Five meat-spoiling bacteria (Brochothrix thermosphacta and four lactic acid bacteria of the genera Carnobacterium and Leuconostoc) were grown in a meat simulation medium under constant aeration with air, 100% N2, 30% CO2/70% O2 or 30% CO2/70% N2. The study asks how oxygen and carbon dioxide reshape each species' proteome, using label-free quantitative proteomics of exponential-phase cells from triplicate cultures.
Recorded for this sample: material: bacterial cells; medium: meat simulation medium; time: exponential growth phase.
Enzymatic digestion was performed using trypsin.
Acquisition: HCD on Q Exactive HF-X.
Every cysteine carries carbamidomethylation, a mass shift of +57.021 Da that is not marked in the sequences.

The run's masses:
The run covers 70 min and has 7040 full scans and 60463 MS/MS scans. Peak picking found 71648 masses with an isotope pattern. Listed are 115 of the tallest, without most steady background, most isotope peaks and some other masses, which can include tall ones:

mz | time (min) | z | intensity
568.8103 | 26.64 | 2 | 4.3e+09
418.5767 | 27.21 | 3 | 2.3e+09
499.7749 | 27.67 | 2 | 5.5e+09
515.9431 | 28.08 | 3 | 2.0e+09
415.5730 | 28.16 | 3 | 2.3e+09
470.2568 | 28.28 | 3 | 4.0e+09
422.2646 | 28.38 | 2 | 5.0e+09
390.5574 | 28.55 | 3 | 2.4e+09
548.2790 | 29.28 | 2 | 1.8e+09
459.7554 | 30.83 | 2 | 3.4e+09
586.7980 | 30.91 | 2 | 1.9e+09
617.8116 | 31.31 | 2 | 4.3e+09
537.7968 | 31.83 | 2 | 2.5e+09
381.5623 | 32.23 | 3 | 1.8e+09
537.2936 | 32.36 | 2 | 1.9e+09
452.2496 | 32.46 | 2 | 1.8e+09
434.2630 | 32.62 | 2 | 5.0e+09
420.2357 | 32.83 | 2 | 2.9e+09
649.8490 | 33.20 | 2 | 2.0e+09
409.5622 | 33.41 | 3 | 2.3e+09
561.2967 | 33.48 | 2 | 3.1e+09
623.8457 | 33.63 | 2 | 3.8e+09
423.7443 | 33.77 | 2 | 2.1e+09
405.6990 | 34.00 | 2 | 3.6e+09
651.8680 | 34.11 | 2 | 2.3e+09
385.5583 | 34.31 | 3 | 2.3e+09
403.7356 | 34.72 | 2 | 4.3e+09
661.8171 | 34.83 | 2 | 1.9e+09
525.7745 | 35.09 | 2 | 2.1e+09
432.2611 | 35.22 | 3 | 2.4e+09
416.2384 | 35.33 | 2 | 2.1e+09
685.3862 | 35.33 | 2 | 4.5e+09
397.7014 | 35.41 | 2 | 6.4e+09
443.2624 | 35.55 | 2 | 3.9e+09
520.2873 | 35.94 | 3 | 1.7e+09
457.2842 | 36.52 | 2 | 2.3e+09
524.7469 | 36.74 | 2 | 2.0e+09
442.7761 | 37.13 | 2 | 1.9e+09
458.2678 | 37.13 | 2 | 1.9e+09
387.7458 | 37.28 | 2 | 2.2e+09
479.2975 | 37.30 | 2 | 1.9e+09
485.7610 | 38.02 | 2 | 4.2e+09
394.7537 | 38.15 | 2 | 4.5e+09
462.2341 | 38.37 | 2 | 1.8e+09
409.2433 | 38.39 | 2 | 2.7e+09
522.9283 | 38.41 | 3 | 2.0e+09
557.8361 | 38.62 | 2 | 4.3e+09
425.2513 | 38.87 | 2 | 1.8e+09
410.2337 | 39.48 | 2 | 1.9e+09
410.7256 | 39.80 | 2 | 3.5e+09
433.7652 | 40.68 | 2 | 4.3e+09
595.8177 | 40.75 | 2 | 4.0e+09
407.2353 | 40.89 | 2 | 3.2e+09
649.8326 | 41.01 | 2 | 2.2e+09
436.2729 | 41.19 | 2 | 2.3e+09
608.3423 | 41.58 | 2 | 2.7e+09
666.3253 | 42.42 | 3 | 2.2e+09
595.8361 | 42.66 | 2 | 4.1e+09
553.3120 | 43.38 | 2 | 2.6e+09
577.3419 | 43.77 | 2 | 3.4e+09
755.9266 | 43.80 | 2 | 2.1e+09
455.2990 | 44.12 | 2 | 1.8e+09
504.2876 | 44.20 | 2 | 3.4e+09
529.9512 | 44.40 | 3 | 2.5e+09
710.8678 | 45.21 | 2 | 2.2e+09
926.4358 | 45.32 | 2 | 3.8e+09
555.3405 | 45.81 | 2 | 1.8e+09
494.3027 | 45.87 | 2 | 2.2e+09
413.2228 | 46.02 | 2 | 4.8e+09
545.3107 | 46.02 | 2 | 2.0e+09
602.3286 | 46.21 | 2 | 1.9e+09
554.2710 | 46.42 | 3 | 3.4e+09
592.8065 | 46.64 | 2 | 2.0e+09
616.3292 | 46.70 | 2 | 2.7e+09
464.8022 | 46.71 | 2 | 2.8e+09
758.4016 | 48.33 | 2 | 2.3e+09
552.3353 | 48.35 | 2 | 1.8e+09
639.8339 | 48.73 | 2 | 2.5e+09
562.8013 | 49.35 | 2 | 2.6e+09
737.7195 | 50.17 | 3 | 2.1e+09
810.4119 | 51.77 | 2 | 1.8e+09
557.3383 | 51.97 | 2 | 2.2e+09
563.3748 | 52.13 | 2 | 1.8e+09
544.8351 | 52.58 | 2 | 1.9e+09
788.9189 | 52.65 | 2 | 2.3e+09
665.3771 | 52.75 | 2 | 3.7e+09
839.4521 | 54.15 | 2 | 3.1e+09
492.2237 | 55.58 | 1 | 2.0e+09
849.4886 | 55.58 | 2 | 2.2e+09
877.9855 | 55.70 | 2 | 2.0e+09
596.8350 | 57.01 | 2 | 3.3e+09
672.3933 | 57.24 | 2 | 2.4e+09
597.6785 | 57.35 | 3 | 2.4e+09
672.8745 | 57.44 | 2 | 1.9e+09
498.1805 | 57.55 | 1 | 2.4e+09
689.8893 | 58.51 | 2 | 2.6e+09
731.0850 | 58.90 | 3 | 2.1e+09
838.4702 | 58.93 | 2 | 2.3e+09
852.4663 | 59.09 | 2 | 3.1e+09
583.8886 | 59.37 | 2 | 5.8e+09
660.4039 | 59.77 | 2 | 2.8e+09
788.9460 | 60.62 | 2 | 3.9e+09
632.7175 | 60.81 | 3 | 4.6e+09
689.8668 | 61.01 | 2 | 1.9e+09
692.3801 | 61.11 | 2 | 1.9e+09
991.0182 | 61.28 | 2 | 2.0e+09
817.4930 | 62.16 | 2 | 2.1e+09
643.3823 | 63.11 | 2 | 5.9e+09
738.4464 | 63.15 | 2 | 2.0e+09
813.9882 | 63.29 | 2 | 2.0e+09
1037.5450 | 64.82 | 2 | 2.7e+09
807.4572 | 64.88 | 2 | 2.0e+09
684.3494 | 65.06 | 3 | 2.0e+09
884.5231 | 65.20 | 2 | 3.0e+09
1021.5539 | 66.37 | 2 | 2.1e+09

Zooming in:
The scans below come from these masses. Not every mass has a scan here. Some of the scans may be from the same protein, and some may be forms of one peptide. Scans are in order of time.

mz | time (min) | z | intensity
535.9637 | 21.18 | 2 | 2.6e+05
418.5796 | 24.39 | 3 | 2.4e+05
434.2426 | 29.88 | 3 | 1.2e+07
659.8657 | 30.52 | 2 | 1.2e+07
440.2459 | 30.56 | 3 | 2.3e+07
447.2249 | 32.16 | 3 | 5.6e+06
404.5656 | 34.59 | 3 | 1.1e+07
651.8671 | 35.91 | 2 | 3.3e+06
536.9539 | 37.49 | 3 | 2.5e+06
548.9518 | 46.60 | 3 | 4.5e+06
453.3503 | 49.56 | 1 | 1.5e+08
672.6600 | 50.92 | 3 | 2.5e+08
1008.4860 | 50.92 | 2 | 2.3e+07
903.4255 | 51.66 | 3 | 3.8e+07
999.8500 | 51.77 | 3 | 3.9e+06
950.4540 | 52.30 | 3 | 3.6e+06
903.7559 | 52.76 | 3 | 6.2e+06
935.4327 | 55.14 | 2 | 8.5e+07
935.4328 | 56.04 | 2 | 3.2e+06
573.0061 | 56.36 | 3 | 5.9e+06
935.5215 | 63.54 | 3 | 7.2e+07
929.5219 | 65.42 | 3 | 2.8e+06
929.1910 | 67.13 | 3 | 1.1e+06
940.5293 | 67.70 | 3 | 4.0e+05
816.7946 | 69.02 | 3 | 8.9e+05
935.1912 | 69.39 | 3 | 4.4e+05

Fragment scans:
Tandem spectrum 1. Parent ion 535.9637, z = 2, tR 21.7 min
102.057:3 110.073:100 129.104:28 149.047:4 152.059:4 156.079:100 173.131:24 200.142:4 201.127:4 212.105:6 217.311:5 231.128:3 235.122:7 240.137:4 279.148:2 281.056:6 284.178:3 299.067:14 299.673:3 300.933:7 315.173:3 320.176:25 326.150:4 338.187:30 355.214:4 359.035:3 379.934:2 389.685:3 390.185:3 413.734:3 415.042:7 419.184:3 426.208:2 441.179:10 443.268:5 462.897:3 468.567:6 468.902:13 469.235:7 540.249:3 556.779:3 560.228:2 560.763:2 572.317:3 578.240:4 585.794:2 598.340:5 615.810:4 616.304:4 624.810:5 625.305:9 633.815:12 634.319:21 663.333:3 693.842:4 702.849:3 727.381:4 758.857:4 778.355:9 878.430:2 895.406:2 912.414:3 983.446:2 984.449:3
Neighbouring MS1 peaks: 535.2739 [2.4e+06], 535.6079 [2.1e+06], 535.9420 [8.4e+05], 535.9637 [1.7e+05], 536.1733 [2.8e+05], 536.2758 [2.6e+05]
Top candidate: not identified

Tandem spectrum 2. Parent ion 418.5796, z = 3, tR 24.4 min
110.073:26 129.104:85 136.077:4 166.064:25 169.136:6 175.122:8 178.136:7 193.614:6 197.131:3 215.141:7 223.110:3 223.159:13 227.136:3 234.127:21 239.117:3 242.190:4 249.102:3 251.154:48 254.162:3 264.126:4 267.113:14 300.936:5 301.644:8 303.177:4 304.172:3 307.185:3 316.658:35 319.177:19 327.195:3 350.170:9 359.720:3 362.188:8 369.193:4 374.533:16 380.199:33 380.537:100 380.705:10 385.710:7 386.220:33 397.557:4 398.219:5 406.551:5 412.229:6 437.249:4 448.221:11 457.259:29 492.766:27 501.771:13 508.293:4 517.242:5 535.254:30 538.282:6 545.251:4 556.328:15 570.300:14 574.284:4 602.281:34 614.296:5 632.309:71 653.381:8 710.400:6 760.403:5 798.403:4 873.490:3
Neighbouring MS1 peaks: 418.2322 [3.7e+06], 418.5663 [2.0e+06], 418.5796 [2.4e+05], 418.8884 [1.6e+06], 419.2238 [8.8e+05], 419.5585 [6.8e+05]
Top candidate: unassigned

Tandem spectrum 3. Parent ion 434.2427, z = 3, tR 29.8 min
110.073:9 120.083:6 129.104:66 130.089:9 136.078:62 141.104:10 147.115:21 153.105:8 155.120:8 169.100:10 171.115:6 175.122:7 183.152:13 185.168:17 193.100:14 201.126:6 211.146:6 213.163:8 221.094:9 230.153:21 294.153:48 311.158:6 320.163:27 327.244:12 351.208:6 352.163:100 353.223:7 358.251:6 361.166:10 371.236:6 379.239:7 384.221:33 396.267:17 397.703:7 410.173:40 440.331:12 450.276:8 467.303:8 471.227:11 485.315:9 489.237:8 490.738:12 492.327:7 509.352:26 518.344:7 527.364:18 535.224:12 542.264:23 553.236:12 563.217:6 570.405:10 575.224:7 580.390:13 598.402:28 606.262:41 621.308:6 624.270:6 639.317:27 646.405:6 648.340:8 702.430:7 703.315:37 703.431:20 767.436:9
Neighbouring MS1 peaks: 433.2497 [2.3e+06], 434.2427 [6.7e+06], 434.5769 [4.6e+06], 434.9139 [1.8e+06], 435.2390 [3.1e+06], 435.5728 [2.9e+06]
Top candidate: KVVISAPASGD(-18.01)M(+15.99)K (confidence 0.45); alternatively KVVISAPAS(-18.01)GDM(+15.99)K (confidence 0.35); alternatively something else (confidence 0.20)
The doubt is over which residue is modified.
Protein: Glyceraldehyde-3-phosphate dehydrogenase (gap, A0A1D2K175), if the peptide is right
Peak labels under the best match: 129.104 = y1-H2O; 130.089 = y1-NH3; 147.115 = y1; 155.120 = b3-H2O^2+; 211.146 = b2-NH3; 230.153 = y2-CH4SO; 294.153 = y2; 320.163 = y7-CH4SO^2+; 327.244 = b3; 352.163 = y7^2+; 371.236 = VISA internal; 410.173 = PASGD(-18.01) internal; 440.331 = b4; 471.227 = y5-CH4SO; 509.352 = b5-H2O; 527.364 = b5; 535.224 = y5; 542.264 = y6-CH4SO; 570.405 = a6; 580.390 = b6-H2O; 598.402 = b6; 606.262 = y6; 639.317 = y7-CH4SO; 703.315 = y7

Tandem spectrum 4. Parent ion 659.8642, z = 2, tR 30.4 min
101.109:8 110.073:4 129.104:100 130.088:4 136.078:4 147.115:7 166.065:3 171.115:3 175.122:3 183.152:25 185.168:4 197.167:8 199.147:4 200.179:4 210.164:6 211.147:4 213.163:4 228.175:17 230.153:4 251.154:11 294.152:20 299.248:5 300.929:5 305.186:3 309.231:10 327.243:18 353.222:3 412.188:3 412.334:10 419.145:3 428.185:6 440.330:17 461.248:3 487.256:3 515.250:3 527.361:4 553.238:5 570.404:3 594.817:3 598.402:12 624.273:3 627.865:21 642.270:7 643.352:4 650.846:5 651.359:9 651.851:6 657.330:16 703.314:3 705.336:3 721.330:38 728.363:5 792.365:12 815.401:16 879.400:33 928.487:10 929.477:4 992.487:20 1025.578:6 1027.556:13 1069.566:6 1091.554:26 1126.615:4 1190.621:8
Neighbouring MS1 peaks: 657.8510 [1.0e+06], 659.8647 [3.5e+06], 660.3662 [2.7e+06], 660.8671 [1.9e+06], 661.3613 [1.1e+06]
Top candidate: KVVISAPASGDM(+15.99)K (confidence 0.99)
Protein: Glyceraldehyde-3-phosphate dehydrogenase (gap, A0A1D2K175)
Peak labels: 101.109 = a1; 129.104 = y1-H2O; 130.088 = y1-NH3; 147.115 = y1; 185.168 = VI-CO internal; 199.147 = VV internal; 200.179 = a2; 210.164 = b2-H2O; 211.147 = b2-NH3; 213.163 = VI internal; 228.175 = b2; 230.153 = y2-CH4SO; 294.152 = y2; 299.248 = a3; 309.231 = b3-H2O; 327.243 = b3; 412.334 = a4; 428.185 = PASGD internal; 440.330 = b4; 527.361 = b5; 553.238 = y5; 570.404 = a6; 598.402 = b6; 624.273 = y6; 627.865 = prec-CH4SO^2+; 657.330 = y7-CH4SO; 703.314 = y7-H2O; 721.330 = y7; 728.363 = y8-CH4SO; 792.365 = y8; 815.401 = y9-CH4SO; 879.400 = y9; 928.487 = y10-CH4SO; 992.487 = y10; 1025.578 = b11; 1027.556 = y11-CH4SO; 1091.554 = y11; 1190.621 = y12

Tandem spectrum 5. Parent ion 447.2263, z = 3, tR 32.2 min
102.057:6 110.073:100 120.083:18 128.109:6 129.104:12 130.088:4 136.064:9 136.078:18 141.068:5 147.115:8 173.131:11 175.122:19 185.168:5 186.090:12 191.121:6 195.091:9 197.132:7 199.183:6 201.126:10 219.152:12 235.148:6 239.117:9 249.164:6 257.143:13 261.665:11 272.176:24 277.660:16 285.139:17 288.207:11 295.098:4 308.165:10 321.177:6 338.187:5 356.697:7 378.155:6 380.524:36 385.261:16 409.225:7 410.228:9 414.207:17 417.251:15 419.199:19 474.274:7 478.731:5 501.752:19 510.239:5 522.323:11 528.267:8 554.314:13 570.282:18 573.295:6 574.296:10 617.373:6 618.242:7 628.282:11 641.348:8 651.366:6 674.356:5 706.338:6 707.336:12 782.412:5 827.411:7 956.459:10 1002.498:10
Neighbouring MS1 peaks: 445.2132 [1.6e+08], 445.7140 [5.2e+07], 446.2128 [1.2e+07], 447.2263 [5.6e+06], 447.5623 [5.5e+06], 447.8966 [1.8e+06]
Top candidate: HFVEDASHELR (confidence 0.99)
Protein: Signal transduction histidine-protein kinase ArlS (BTBSAS_20221, A0A1D2KQU3)
Peak labels: 102.057 = imm(E); 110.073 = imm(H); 120.083 = imm(F); 175.122 = y1; 257.143 = a2; 277.660 = y4^2+; 285.139 = b2; 288.207 = y2; 321.177 = y5^2+; 356.697 = y6^2+; 414.207 = y7^2+; 417.251 = y3; 478.731 = y8^2+; 528.267 = y9^2+; 554.314 = y4; 628.282 = b5; 641.348 = y5; 827.411 = y7; 956.459 = y8
Probably mixed in: VTHGYMEHLPR [z=3] - 201.126 = b2; 272.176 = y2; 338.187 = b3; 385.261 = y3; 522.323 = y4; 651.366 = y5; 782.412 = y6; 1002.498 = y8

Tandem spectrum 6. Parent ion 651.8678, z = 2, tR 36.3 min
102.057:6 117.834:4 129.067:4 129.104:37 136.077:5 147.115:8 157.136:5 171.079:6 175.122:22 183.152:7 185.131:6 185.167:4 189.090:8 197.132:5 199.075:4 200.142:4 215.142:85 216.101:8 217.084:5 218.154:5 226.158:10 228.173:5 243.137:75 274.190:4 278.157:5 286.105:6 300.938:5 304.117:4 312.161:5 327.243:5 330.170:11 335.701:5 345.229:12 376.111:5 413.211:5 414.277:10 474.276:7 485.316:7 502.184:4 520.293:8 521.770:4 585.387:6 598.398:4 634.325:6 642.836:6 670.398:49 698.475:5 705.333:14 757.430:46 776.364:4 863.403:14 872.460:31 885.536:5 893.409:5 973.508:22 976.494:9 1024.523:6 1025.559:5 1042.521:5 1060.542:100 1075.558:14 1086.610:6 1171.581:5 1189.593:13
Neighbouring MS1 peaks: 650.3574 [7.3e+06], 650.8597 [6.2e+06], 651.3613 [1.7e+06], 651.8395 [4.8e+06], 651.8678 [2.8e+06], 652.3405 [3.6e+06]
Against scan 4, the neutral mass is about 15.99 Da lighter. The peaks in common include that scan's b2, b3, b6 and y1. Moved by the same mass: scan 4's y2 to 278.157, y7 to 705.333, y8 to 776.364, y9 to 863.403, y10 to 976.494.
Top candidate: KVVISAPASGDMK (confidence 0.90)
Protein: Glyceraldehyde-3-phosphate dehydrogenase (gap, A0A1D2K175)
Peak labels: 129.104 = y1-H2O; 147.115 = y1; 228.173 = b2; 278.157 = y2; 327.243 = b3; 598.398 = b6; 705.333 = y7; 776.364 = y8; 863.403 = y9; 976.494 = y10; 1075.558 = y11
Probably mixed in: IESTDSPVEAVR [z=2] - 175.122 = y1; 243.137 = b2; 274.190 = y2; 330.170 = b3; 345.229 = y3; 474.276 = y4; 670.398 = y6; 757.430 = y7; 872.460 = y8; 973.508 = y9; 1060.542 = y10

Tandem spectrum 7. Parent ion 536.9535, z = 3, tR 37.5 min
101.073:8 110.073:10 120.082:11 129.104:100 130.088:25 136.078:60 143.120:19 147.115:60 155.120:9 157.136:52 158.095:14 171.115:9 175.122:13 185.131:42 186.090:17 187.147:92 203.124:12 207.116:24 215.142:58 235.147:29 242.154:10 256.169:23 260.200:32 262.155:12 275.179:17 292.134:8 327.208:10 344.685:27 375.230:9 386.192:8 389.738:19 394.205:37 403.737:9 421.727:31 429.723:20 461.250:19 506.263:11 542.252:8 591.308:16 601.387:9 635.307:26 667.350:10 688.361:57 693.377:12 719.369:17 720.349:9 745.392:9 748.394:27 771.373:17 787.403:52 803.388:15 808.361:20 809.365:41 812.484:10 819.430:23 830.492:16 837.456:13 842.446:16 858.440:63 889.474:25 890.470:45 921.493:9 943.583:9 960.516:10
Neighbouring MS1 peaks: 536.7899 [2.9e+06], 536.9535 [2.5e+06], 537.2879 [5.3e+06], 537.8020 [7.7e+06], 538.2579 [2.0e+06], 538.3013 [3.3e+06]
Top candidate: VKDHGVGIDPSELDK (confidence 0.90)
Protein: Signal transduction histidine-protein kinase ArlS (BTBSAS_20221, A0A1D2KQU3)
Peak labels: 110.073 = imm(H); 129.104 = y1-H2O; 130.088 = y1-NH3; 147.115 = y1; 344.685 = y6^2+; 375.230 = y3; 403.737 = b8^2+; 461.250 = b9^2+; 591.308 = y5; 688.361 = y6; 693.377 = b7; 803.388 = y7; 921.493 = b9

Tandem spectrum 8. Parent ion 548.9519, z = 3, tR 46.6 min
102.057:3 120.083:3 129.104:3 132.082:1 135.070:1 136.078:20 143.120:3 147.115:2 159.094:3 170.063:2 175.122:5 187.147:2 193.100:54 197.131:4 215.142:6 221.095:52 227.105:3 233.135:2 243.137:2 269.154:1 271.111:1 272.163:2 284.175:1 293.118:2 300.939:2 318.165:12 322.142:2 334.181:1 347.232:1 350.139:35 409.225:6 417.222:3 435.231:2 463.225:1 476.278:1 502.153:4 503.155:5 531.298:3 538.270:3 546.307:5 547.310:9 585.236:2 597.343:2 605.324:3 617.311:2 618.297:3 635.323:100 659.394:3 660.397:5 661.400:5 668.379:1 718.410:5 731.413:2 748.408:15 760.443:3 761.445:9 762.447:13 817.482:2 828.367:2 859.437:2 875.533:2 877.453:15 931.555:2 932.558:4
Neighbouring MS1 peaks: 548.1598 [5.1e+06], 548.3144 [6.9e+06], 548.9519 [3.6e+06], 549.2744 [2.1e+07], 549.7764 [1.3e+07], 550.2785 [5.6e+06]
Top candidate: WGKDDPEVLEESLK (confidence 0.90)
Protein: Signal transduction histidine-protein kinase ArlS (BTBSAS_20221, A0A1D2KQU3)
Peak labels: 102.057 = imm(E); 129.104 = y1-H2O; 147.115 = y1; 159.094 = imm(W); 293.118 = b5-NH3^2+; 347.232 = y3; 476.278 = y4; 585.236 = b5-NH3; 605.324 = y5; 718.410 = y6; 817.482 = y7; 828.367 = b7

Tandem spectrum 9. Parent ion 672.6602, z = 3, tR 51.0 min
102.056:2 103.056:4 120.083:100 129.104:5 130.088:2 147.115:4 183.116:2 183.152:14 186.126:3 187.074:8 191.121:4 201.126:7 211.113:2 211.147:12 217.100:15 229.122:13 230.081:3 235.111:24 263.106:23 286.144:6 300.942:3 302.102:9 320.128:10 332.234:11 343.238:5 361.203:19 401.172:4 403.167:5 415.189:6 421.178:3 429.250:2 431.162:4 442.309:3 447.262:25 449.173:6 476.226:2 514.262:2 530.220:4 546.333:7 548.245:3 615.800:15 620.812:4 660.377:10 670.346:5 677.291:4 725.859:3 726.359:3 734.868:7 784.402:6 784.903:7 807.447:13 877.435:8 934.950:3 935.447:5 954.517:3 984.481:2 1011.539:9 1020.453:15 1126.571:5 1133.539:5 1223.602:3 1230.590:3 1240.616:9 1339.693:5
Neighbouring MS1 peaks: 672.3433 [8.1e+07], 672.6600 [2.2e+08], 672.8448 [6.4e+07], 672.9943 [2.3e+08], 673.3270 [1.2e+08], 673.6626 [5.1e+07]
Top candidate: FDGEVEVNDGFFNVN(+0.98)GKK (confidence 0.99)
Protein: Glyceraldehyde-3-phosphate dehydrogenase (gap, A0A1D2K175)
Peak labels: 102.056 = imm(E); 120.083 = imm(F); 129.104 = y1-H2O; 130.088 = y1-NH3; 147.115 = y1; 186.126 = GK internal; 187.074 = GE internal; 201.126 = EV-CO internal; 229.122 = EV internal; 230.081 = ND internal; 235.111 = a2; 263.106 = b2; 286.144 = GEV internal; 302.102 = DGE internal; 320.128 = b3; 332.234 = y3; 401.172 = DGEV internal; 415.189 = GEVE internal; 421.178 = a4; 429.250 = y4-H2O; 431.162 = b4-H2O; 447.262 = y4; 449.173 = b4; 546.333 = y5; 548.245 = b5; 620.812 = y11^2+; 660.377 = y6; 670.346 = y12^2+; 677.291 = b6; 725.859 = y13-H2O^2+; 726.359 = y13-NH3^2+; 734.868 = y13^2+; 784.402 = y14^2+; 784.903 = y14^2+ isotope; 807.447 = y7; 877.435 = y16^2+; 934.950 = y17^2+; 935.447 = y17^2+ isotope; 954.517 = y8; 1011.539 = y9; 1126.571 = y10; 1240.616 = y11; 1339.693 = y12

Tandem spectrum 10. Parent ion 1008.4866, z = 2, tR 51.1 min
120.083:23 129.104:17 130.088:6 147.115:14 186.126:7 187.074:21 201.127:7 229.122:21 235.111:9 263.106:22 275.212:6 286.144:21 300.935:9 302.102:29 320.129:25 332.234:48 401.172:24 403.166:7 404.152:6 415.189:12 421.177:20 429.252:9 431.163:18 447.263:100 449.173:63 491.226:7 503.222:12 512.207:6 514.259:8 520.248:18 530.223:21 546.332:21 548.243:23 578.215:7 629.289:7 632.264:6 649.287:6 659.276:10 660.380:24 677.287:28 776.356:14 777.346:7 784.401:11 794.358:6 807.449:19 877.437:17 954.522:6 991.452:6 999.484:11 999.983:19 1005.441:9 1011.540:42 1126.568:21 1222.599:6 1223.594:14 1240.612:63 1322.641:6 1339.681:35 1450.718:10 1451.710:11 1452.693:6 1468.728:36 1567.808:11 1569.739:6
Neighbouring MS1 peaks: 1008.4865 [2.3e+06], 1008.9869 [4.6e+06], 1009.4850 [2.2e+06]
Same neutral mass as scan 9, at another charge and at about the same time. Shared peaks include that scan's y7, y8, y9, y10, y11, y12, y14^2+ and y16^2+.
Top candidate: FDGEVEVNDGFFNVN(+0.98)GKK (confidence 0.99)
Protein: Glyceraldehyde-3-phosphate dehydrogenase (gap, A0A1D2K175)
Peak labels: 120.083 = imm(F); 129.104 = y1-H2O; 130.088 = y1-NH3; 147.115 = y1; 186.126 = GK internal; 187.074 = GE internal; 201.127 = EV-CO internal; 229.122 = EV internal; 235.111 = a2; 263.106 = b2; 275.212 = y2; 286.144 = GEV internal; 302.102 = DGE internal; 320.129 = b3; 332.234 = y3; 401.172 = DGEV internal; 415.189 = GEVE internal; 421.177 = a4; 429.252 = y4-H2O; 431.163 = b4-H2O; 447.263 = y4; 449.173 = b4; 520.248 = a5; 546.332 = y5; 548.243 = b5; 659.276 = b6-H2O; 660.380 = y6; 677.287 = b6; 776.356 = b7; 784.401 = y14^2+; 807.449 = y7; 877.437 = y16^2+; 954.522 = y8; 999.484 = prec-H2O^2+; 999.983 = prec-H2O^2+ isotope; 1011.540 = y9; 1126.568 = y10; 1222.599 = y11-H2O; 1223.594 = y11-NH3; 1240.612 = y11; 1339.681 = y12; 1450.718 = y13-H2O; 1451.710 = y13-NH3; 1468.728 = y13; 1567.808 = y14

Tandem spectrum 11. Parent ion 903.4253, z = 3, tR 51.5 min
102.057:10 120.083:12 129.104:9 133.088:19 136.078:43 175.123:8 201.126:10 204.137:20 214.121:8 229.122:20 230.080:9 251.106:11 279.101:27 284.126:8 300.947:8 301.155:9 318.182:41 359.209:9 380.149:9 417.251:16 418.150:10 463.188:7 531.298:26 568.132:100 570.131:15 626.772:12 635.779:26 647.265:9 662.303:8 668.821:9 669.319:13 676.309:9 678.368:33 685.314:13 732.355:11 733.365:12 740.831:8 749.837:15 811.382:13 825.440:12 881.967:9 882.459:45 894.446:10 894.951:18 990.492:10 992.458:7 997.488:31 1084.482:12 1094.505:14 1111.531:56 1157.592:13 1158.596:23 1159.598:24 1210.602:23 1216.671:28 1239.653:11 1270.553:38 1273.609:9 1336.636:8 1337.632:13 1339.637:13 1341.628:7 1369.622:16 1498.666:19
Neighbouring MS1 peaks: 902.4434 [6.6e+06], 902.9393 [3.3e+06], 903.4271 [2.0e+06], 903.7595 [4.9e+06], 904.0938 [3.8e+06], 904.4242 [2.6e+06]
Top candidate: YDTTQGRFDGEVEVNDGFFNVNGK (confidence 0.99)
Protein: Glyceraldehyde-3-phosphate dehydrogenase (gap, A0A1D2K175)
Peak labels: 102.057 = imm(E); 120.083 = imm(F); 129.104 = y1-H2O; 136.078 = imm(Y); 201.126 = EV-CO internal; 204.137 = y2; 214.121 = VN internal; 229.122 = EV internal; 230.080 = ND internal; 251.106 = a2; 279.101 = b2; 301.155 = y3-NH3; 318.182 = y3; 380.149 = b3; 417.251 = y4; 463.188 = b4-H2O; 531.298 = y5; 626.772 = b11-H2O^2+; 635.779 = b11^2+; 676.309 = b12-H2O^2+; 678.368 = y6; 685.314 = b12^2+; 740.831 = b13-H2O^2+; 749.837 = b13^2+; 825.440 = y7; 882.459 = y8; 997.488 = y9; 1084.482 = b9; 1094.505 = y10-NH3; 1111.531 = y10; 1210.602 = y11; 1270.553 = b11; 1339.637 = y12; 1341.628 = a12; 1369.622 = b12; 1498.666 = b13

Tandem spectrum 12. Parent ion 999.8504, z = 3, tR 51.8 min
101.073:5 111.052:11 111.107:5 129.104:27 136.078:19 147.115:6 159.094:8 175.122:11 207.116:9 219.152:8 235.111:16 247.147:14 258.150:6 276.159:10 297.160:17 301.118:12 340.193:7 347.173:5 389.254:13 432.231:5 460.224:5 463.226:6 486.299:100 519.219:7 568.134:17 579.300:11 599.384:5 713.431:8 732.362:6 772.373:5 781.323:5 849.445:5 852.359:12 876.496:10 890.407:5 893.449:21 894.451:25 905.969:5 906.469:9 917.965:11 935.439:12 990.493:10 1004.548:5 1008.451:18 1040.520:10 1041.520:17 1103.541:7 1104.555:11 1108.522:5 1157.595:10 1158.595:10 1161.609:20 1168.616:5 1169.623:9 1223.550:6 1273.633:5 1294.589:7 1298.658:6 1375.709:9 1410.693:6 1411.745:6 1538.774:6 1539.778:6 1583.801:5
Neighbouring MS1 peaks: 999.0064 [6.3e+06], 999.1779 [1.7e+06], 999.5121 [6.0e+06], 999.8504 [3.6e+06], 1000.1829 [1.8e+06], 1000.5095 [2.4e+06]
Top candidate: ILKPDGSTWYPAQYGGEQQYNIPLEK via the M+2 peak (confidence 0.90)
Protein: Signal transduction histidine-protein kinase ArlS (BTBSAS_20221, A0A1D2KQU3)
Peak labels: 101.073 = imm(Q); 129.104 = y1-H2O; 136.078 = imm(Y); 147.115 = y1; 159.094 = imm(W); 258.150 = y2-H2O; 276.159 = y2; 297.160 = PAQ internal; 340.193 = PLE internal; 460.224 = YPAQ internal; 486.299 = y4; 599.384 = y5; 713.431 = y6; 876.496 = y7; 917.965 = y16^2+; 990.493 = y17-H2O^2+; 1004.548 = y8; 1161.609 = b10; 1375.709 = y12; 1538.774 = y13; 1539.778 = y13 isotope

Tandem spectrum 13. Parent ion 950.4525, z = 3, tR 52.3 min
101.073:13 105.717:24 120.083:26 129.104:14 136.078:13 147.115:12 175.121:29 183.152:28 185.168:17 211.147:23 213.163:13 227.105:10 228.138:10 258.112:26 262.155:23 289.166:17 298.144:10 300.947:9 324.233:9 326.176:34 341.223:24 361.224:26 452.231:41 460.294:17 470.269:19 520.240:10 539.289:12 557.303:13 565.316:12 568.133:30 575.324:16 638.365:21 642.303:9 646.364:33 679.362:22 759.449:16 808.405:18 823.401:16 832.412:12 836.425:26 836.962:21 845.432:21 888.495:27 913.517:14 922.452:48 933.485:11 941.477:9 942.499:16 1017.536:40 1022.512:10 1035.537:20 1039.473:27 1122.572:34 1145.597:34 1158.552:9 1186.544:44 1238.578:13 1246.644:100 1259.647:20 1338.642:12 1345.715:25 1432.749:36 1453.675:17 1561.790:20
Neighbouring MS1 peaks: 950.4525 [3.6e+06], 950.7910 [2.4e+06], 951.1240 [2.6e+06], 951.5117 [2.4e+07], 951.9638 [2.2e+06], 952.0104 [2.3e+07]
Top candidate: SWHQVNATDFPIDSESLNENIYNR (confidence 0.99)
Protein: Signal transduction histidine-protein kinase ArlS (BTBSAS_20221, A0A1D2KQU3)
Peak labels: 101.073 = imm(Q); 120.083 = imm(F); 136.078 = imm(Y); 175.121 = y1; 289.166 = y2; 326.176 = PID internal; 452.231 = y3; 520.240 = b9^2+; 565.316 = y4; 642.303 = b11^2+; 679.362 = y5; 808.405 = y6; 823.401 = b7; 832.412 = y14^2+; 922.452 = y7; 1035.537 = y8; 1039.473 = b9; 1122.572 = y9; 1158.552 = a10; 1186.544 = b10; 1338.642 = y11; 1453.675 = y12

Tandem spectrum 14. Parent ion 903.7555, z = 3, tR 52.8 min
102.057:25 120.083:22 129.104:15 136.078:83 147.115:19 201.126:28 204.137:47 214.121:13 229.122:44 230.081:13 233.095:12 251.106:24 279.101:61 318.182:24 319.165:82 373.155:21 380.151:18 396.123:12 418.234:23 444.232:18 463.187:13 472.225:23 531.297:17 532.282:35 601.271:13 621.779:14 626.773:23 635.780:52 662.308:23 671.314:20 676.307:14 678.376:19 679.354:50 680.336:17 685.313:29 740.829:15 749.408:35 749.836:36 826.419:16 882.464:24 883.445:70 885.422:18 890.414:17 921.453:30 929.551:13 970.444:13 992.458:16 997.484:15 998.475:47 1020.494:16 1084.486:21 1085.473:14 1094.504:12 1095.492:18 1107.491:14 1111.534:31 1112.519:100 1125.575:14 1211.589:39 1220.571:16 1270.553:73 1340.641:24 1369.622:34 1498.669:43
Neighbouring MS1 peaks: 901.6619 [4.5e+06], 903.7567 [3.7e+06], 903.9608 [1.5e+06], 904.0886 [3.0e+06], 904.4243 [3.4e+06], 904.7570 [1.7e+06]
Relative to scan 11, the neutral mass is about 0.99 Da heavier. Recurring here: scan 11's b9, b11, b11^2+, b12, b12^2+, b13, b13^2+ and y2. Moved by the same mass: that scan's y3 to 319.165, y4 to 418.234, y5 to 532.282, y6 to 679.354, y7 to 826.419.
Top candidate: YDTTQGRFDGEVEVNDGFFNVN(+0.98)GK (confidence 0.98)
Protein: Glyceraldehyde-3-phosphate dehydrogenase (gap, A0A1D2K175)
Peak labels: 102.057 = imm(E); 120.083 = imm(F); 129.104 = y1-H2O; 136.078 = imm(Y); 147.115 = y1; 201.126 = EV-CO internal; 204.137 = y2; 214.121 = VN internal; 229.122 = EV internal; 230.081 = ND internal; 251.106 = a2; 279.101 = b2; 319.165 = y3; 380.151 = b3; 418.234 = y4; 463.187 = b4-H2O; 532.282 = y5; 626.773 = b11-H2O^2+; 635.780 = b11^2+; 662.308 = y12-NH3^2+; 676.307 = b12-H2O^2+; 679.354 = y6; 685.313 = b12^2+; 740.829 = b13-H2O^2+; 749.836 = b13^2+; 826.419 = y7; 883.445 = y8; 998.475 = y9; 1084.486 = b9; 1094.504 = y10-H2O; 1095.492 = y10-NH3; 1112.519 = y10; 1211.589 = y11; 1270.553 = b11; 1340.641 = y12; 1369.622 = b12; 1498.669 = b13

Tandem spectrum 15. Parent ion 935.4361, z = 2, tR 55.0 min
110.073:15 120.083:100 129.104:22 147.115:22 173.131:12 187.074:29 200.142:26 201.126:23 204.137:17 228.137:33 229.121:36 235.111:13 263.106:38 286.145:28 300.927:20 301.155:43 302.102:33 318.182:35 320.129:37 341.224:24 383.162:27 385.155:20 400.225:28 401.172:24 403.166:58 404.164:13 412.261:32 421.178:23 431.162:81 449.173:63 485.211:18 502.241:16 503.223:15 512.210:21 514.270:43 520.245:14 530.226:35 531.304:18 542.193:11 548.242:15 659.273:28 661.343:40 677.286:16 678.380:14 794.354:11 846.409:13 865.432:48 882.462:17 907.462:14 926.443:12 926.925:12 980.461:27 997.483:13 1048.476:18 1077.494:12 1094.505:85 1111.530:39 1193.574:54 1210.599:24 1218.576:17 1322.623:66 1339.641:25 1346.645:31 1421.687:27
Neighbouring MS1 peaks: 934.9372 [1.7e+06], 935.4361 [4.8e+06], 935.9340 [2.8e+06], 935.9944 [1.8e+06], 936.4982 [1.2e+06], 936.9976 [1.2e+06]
Top candidate: no confident match

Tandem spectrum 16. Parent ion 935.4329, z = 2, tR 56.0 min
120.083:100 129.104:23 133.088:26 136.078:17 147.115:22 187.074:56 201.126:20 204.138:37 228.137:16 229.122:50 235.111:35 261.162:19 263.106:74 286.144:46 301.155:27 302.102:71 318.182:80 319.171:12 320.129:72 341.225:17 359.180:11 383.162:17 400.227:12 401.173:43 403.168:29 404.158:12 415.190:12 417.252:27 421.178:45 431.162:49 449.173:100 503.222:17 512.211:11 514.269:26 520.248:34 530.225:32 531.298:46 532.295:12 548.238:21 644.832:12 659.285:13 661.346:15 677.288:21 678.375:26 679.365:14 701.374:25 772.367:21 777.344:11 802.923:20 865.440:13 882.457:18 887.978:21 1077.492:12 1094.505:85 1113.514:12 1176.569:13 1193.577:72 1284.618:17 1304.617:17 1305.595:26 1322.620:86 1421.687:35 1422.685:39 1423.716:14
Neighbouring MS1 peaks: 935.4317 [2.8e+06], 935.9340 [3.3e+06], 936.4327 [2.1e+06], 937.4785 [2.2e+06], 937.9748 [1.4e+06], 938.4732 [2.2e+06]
Compared with scan 11, this peptide measures about 838.40 Da lighter. Shared peaks include that scan's y2, y3, y4, y5 and y8.
Top candidate: FDGEVEVN(-17.03)DGFFNVNGK (confidence 0.65); alternatively FDGEVEVNDGFFN(-17.03)VNGK (confidence 0.05); alternatively something else (confidence 0.30)
The doubt is over which residue is modified.
Protein: Glyceraldehyde-3-phosphate dehydrogenase (gap, A0A1D2K175), if the peptide is right
Peak labels under the best match: 120.083 = imm(F); 129.104 = y1-H2O; 147.115 = y1; 187.074 = GE internal; 201.126 = EV-CO internal; 204.138 = y2; 229.122 = EV internal; 235.111 = a2; 263.106 = b2; 286.144 = GEV internal; 301.155 = y3-NH3; 302.102 = DGE internal; 318.182 = y3; 320.129 = b3; 400.227 = y4-NH3; 401.173 = DGEV internal; 415.190 = GEVE internal; 417.252 = y4; 421.178 = a4; 431.162 = b4-H2O; 449.173 = b4; 514.269 = y5-NH3; 520.248 = a5; 531.298 = y5; 548.238 = b5; 661.346 = y6-NH3; 677.288 = b6; 865.440 = y8-NH3; 882.457 = y8; 1094.505 = y10; 1193.577 = y11; 1304.617 = y12-H2O; 1305.595 = y12-NH3; 1322.620 = y12; 1421.687 = y13; 1422.685 = y13 isotope

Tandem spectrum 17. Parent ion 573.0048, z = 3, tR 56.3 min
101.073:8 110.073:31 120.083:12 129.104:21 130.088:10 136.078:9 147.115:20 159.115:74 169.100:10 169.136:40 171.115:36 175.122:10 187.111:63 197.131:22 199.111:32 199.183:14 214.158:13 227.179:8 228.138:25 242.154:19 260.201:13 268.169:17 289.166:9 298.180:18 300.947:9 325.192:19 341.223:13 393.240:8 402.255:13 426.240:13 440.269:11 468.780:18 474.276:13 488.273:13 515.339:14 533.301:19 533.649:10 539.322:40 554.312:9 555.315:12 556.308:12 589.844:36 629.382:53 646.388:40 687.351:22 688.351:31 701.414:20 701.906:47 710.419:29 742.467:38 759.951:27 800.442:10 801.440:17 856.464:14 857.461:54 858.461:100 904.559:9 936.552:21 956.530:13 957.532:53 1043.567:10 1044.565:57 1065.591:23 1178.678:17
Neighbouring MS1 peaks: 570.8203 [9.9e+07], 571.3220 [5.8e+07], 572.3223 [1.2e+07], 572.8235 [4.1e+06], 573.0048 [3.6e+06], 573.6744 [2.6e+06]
Top candidate: TPVQIIEGHLNLLNR (confidence 0.99)
Protein: Signal transduction histidine-protein kinase ArlS (BTBSAS_20221, A0A1D2KQU3)
Peak labels: 101.073 = imm(Q); 110.073 = imm(H); 169.136 = PV-CO internal; 171.115 = a2; 175.122 = y1; 197.131 = PV internal; 199.111 = b2; 199.183 = II-CO internal; 214.158 = QI-CO internal; 227.179 = II internal; 228.138 = VQ internal; 242.154 = QI internal; 289.166 = y2; 298.180 = b3; 325.192 = PVQ internal; 341.223 = VQI internal; 402.255 = y3; 426.240 = b4; 440.269 = y7^2+; 468.780 = y8^2+; 488.273 = b9^2+; 515.339 = y4; 533.301 = y9^2+; 539.322 = b5; 589.844 = y10^2+; 629.382 = y5; 646.388 = y11^2+; 701.414 = y12-H2O^2+; 701.906 = y12-NH3^2+; 710.419 = y12^2+; 742.467 = y6; 759.951 = y13^2+; 936.552 = y8; 957.532 = b9-H2O; 1065.591 = y9; 1178.678 = y10

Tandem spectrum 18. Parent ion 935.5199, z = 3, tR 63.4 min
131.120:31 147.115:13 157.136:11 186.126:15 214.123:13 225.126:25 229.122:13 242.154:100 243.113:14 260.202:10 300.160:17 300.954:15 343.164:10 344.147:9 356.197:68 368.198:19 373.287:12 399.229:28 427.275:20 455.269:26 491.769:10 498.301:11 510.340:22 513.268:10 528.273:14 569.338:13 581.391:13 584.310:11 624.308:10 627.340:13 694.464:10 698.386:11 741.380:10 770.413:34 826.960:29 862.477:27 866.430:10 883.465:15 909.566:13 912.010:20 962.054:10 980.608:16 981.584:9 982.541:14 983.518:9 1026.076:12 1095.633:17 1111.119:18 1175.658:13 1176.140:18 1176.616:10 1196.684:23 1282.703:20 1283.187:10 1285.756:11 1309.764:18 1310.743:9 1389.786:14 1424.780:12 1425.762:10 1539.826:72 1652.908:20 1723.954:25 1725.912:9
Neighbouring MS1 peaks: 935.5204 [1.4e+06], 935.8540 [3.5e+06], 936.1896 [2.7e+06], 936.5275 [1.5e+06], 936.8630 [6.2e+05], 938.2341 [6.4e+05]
Top candidate: IQNVEGLEVVAIN(+0.98)DLTDASQLAHLLK (confidence 0.95)
Protein: Glyceraldehyde-3-phosphate dehydrogenase (gap, A0A1D2K175)
Peak labels: 147.115 = y1; 186.126 = NV-CO internal; 214.123 = NV internal; 225.126 = b2-NH3; 229.122 = VE internal; 242.154 = b2; 243.113 = QN internal; 260.202 = y2; 300.160 = EGL internal; 343.164 = NVE internal; 356.197 = b3; 373.287 = y3; 399.229 = VEGL internal; 427.275 = a4; 455.269 = b4; 510.340 = y4; 581.391 = y5; 584.310 = b5; 624.308 = b6-NH3; 694.464 = y6; 770.413 = y14^2+; 826.960 = y15^2+; 862.477 = y16^2+; 866.430 = b8-NH3; 883.465 = b8; 909.566 = y8; 912.010 = y17^2+; 980.608 = y9; 982.541 = b9; 1026.076 = y19^2+; 1095.633 = y10; 1111.119 = y21^2+; 1175.658 = y22^2+; 1196.684 = y11; 1309.764 = y12; 1424.780 = y13; 1539.826 = y14; 1652.908 = y15; 1723.954 = y16

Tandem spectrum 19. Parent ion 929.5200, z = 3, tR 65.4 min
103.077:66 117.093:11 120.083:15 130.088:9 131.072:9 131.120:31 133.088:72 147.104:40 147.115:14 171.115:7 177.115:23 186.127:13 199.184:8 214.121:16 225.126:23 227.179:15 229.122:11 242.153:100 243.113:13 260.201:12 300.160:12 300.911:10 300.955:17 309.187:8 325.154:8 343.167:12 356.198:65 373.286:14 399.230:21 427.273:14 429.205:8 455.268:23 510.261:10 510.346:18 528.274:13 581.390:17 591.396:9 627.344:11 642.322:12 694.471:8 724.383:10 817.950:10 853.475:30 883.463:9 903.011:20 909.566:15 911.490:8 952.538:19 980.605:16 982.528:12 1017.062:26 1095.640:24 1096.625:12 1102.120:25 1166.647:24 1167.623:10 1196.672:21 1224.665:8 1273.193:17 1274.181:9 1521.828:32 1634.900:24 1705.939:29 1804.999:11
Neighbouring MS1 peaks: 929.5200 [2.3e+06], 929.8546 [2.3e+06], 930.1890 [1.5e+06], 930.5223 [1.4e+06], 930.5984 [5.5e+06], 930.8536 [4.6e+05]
Compared with scan 18, the neutral mass is about 18.00 Da lighter. Recurring here: that scan's y3, y4, y5, y6, y8, y9, y10 and y11. Shifted by that mass, divided by the ion's charge: that scan's y14 to 1521.828, y15 to 1634.900, y15^2+ to 817.950, y16 to 1705.939, y16^2+ to 853.475.
Top candidate: IQNVEGLEVVAIN(-17.03)DLTDASQLAHLLK (confidence 0.70); alternatively something else (confidence 0.30)
Protein: Glyceraldehyde-3-phosphate dehydrogenase (gap, A0A1D2K175), if the peptide is right
Peak labels: 130.088 = y1-NH3; 147.115 = y1; 171.115 = GL internal; 186.127 = NV-CO internal; 199.184 = LL-CO internal; 214.121 = NV internal; 225.126 = b2-NH3; 227.179 = LL internal; 229.122 = VE internal; 242.153 = b2; 243.113 = QN internal; 260.201 = y2; 300.160 = EGL internal; 325.154 = NVE-H2O internal; 343.167 = NVE internal; 356.198 = b3; 373.286 = y3; 399.230 = VEGL internal; 427.273 = a4; 429.205 = EGLE internal; 455.268 = b4; 510.346 = y4; 581.390 = y5; 694.471 = y6; 817.950 = y15^2+; 853.475 = y16^2+; 883.463 = b8; 903.011 = y17^2+; 909.566 = y8; 952.538 = y18^2+; 980.605 = y9; 982.528 = b9; 1017.062 = y19^2+; 1095.640 = y10; 1102.120 = y21^2+; 1166.647 = y22^2+; 1196.672 = y11; 1273.193 = y24^2+; 1521.828 = y14; 1634.900 = y15; 1705.939 = y16; 1804.999 = y17

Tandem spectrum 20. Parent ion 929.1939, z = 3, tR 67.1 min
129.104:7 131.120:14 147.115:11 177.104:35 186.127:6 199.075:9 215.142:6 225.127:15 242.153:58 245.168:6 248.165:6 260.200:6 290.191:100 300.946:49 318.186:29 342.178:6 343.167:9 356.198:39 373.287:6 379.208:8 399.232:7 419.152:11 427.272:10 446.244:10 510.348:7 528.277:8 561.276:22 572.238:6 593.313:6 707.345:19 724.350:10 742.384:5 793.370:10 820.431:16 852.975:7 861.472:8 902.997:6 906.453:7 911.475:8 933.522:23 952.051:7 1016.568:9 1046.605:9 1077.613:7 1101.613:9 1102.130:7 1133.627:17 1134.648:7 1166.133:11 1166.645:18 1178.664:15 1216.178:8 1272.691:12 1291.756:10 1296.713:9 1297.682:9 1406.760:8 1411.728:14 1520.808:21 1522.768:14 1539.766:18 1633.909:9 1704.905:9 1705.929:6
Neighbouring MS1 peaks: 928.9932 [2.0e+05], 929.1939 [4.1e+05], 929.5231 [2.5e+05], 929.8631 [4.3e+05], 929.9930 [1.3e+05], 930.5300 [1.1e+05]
Top candidate: IQNVEGLEVVAINDLTD(-18.01)ASQLAHLLK (confidence 0.45); alternatively IQNVEGLEVVAINDLTDAS(-18.01)QLAHLLK (confidence 0.35); alternatively IQNVEGLEVVAINDLT(-18.01)DASQLAHLLK (confidence 0.05); alternatively something else (confidence 0.15)
The doubt is over which residue is modified.
Protein: Glyceraldehyde-3-phosphate dehydrogenase (gap, A0A1D2K175)
Peak labels under the best match: 129.104 = y1-H2O; 147.115 = y1; 225.127 = b2-NH3; 242.153 = b2; 260.200 = y2; 342.178 = QNV internal; 343.167 = NVE internal; 356.198 = b3; 373.287 = y3; 510.348 = y4; 852.975 = y16^2+; 952.051 = y18^2+; 1016.568 = y19^2+; 1077.613 = y10; 1101.613 = y21^2+; 1134.648 = b11-H2O; 1166.133 = y22^2+; 1166.645 = y22^2+ isotope; 1178.664 = y11; 1272.691 = y24^2+; 1291.756 = y12; 1406.760 = y13; 1520.808 = y14; 1633.909 = y15; 1704.905 = y16

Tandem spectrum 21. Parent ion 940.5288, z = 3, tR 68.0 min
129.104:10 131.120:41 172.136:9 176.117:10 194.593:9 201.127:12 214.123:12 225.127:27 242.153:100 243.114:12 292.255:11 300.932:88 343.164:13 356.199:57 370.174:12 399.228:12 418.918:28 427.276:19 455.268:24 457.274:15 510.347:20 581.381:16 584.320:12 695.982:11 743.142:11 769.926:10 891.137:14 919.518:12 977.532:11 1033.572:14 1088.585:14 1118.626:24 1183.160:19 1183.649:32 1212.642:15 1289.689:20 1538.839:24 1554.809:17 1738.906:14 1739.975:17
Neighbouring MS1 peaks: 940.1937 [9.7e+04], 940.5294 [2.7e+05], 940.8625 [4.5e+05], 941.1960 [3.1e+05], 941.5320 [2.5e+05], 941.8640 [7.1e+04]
Top candidate: unassigned

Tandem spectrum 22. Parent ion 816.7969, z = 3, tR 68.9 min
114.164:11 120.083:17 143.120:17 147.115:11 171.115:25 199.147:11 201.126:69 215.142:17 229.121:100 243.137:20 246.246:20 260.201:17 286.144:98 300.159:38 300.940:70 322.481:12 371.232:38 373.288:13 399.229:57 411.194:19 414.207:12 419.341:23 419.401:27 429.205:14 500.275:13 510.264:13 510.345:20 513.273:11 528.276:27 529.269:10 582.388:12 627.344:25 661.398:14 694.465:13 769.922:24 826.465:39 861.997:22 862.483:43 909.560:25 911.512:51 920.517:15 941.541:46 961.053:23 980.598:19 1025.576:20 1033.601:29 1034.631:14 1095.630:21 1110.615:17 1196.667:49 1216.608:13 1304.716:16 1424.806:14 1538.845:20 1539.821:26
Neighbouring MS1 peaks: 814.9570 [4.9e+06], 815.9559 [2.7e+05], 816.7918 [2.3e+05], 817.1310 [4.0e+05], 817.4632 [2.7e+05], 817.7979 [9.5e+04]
Against scan 18, the neutral mass is about 356.17 Da lighter. Recurring here: scan 18's y3, y4, y6, y8, y9, y10, y11 and y13.
Top candidate: VEGLEVVAINDLTDASQLAHLLK (confidence 0.99)
Protein: Glyceraldehyde-3-phosphate dehydrogenase (gap, A0A1D2K175)
Peak labels: 143.120 = GL-CO internal; 147.115 = y1; 171.115 = GL internal; 199.147 = VV internal; 201.126 = a2; 215.142 = LT internal; 229.121 = b2; 243.137 = LE internal; 260.201 = y2; 286.144 = b3; 300.159 = EGL internal; 371.232 = a4; 373.288 = y3; 399.229 = b4; 429.205 = EGLE internal; 500.275 = a5; 510.264 = b5-H2O; 510.345 = y4; 528.276 = b5; 627.344 = b6; 694.465 = y6; 769.922 = y14^2+; 826.465 = y15^2+; 861.997 = y16^2+; 909.560 = y8; 911.512 = y17^2+; 961.053 = y18^2+; 980.598 = y9; 1025.576 = y19^2+; 1095.630 = y10; 1110.615 = y21^2+; 1196.667 = y11; 1424.806 = y13; 1538.845 = y14; 1539.821 = b15

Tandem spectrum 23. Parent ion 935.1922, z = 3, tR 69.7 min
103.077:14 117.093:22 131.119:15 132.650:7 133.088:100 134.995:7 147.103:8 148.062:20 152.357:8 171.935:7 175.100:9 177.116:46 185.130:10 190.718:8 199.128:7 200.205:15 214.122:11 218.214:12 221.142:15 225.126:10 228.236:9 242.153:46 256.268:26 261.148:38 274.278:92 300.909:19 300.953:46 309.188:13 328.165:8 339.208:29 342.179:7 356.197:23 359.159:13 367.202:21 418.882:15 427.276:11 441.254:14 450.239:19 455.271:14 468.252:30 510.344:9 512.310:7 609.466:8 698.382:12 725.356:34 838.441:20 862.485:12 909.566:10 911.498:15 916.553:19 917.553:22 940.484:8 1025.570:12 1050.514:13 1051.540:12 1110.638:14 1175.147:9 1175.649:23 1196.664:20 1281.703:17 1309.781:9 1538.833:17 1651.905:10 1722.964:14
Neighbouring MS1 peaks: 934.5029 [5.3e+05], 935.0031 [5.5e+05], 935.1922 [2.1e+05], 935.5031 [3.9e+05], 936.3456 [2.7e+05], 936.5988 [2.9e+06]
Against scan 18, the neutral mass is about 0.98 Da lighter. The peaks in common include scan 18's b2, b3, b4, y4, y8, y11 and y12. Moved by the same mass, divided by the ion's charge: that scan's y14 to 1538.833, y15 to 1651.905, y16 to 1722.964, y17^2+ to 911.498, y19^2+ to 1025.570.
Top candidate: IQNVEGLEVVAINDLTDASQLAHLLK (confidence 0.90)
Protein: Glyceraldehyde-3-phosphate dehydrogenase (gap, A0A1D2K175)
Peak labels: 225.126 = b2-NH3; 242.153 = b2; 356.197 = b3; 455.271 = b4; 510.344 = y4; 909.566 = y8; 911.498 = y17^2+; 1025.570 = y19^2+; 1110.638 = y21^2+; 1175.147 = y22^2+; 1175.649 = y22^2+ isotope; 1196.664 = y11; 1281.703 = y24^2+; 1309.781 = y12; 1538.833 = y14; 1651.905 = y15; 1722.964 = y16

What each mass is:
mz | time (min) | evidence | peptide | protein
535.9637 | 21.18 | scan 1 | unlabelled | -
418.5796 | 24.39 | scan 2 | unlabelled | -
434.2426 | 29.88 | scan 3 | KVVISAPASGD(-18.01)M(+15.99)K (only a guess) | gap, if the peptide is right
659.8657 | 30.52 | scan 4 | KVVISAPASGDM(+15.99)K | gap
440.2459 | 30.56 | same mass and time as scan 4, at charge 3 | KVVISAPASGDM(+15.99)K | gap
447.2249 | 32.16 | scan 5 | HFVEDASHELR | Signal transduction histidine-protein kinase ArlS (A0A1D2KQU3)
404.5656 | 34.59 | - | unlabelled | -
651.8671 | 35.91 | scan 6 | KVVISAPASGDMK | gap
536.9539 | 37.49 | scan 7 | VKDHGVGIDPSELDK | Signal transduction histidine-protein kinase ArlS (A0A1D2KQU3)
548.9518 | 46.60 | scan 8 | WGKDDPEVLEESLK | Signal transduction histidine-protein kinase ArlS (A0A1D2KQU3)
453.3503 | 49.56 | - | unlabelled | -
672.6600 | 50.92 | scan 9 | FDGEVEVNDGFFNVN(+0.98)GKK | gap
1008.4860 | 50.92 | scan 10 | FDGEVEVNDGFFNVN(+0.98)GKK | gap
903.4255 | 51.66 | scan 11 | YDTTQGRFDGEVEVNDGFFNVNGK | gap
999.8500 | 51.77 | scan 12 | ILKPDGSTWYPAQYGGEQQYNIPLEK via the M+2 peak | Signal transduction histidine-protein kinase ArlS (A0A1D2KQU3)
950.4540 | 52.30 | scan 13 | SWHQVNATDFPIDSESLNENIYNR | Signal transduction histidine-protein kinase ArlS (A0A1D2KQU3)
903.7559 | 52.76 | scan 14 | YDTTQGRFDGEVEVNDGFFNVN(+0.98)GK | gap
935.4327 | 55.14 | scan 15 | unlabelled | -
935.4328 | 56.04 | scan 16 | FDGEVEVN(-17.03)DGFFNVNGK (uncertain) | gap, if the peptide is right
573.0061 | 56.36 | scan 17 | TPVQIIEGHLNLLNR | Signal transduction histidine-protein kinase ArlS (A0A1D2KQU3)
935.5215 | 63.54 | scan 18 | IQNVEGLEVVAIN(+0.98)DLTDASQLAHLLK | gap
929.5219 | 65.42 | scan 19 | IQNVEGLEVVAIN(-17.03)DLTDASQLAHLLK (uncertain) | gap, if the peptide is right
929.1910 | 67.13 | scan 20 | IQNVEGLEVVAINDLTD(-18.01)ASQLAHLLK (site uncertain) | gap
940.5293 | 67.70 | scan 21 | unlabelled | -
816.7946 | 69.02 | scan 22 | VEGLEVVAINDLTDASQLAHLLK | gap
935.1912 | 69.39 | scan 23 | IQNVEGLEVVAINDLTDASQLAHLLK | gap

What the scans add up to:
- Scans 4, 6, 9, 10, 11, 14, 18, 20, 22 and 23: 5 peptides of Glyceraldehyde-3-phosphate dehydrogenase (gap, A0A1D2K175). These scans cover residues 21-71 and 116-128 of its 338 residues. Scans 3, 16 and 19 may belong here too.
- Scans 5, 7, 8, 12, 13 and 17: 6 peptides of Signal transduction histidine-protein kinase ArlS (BTBSAS_20221, A0A1D2KQU3). These scans cover residues 68-91, 97-122, 253-292 and 403-417 of its 491 residues.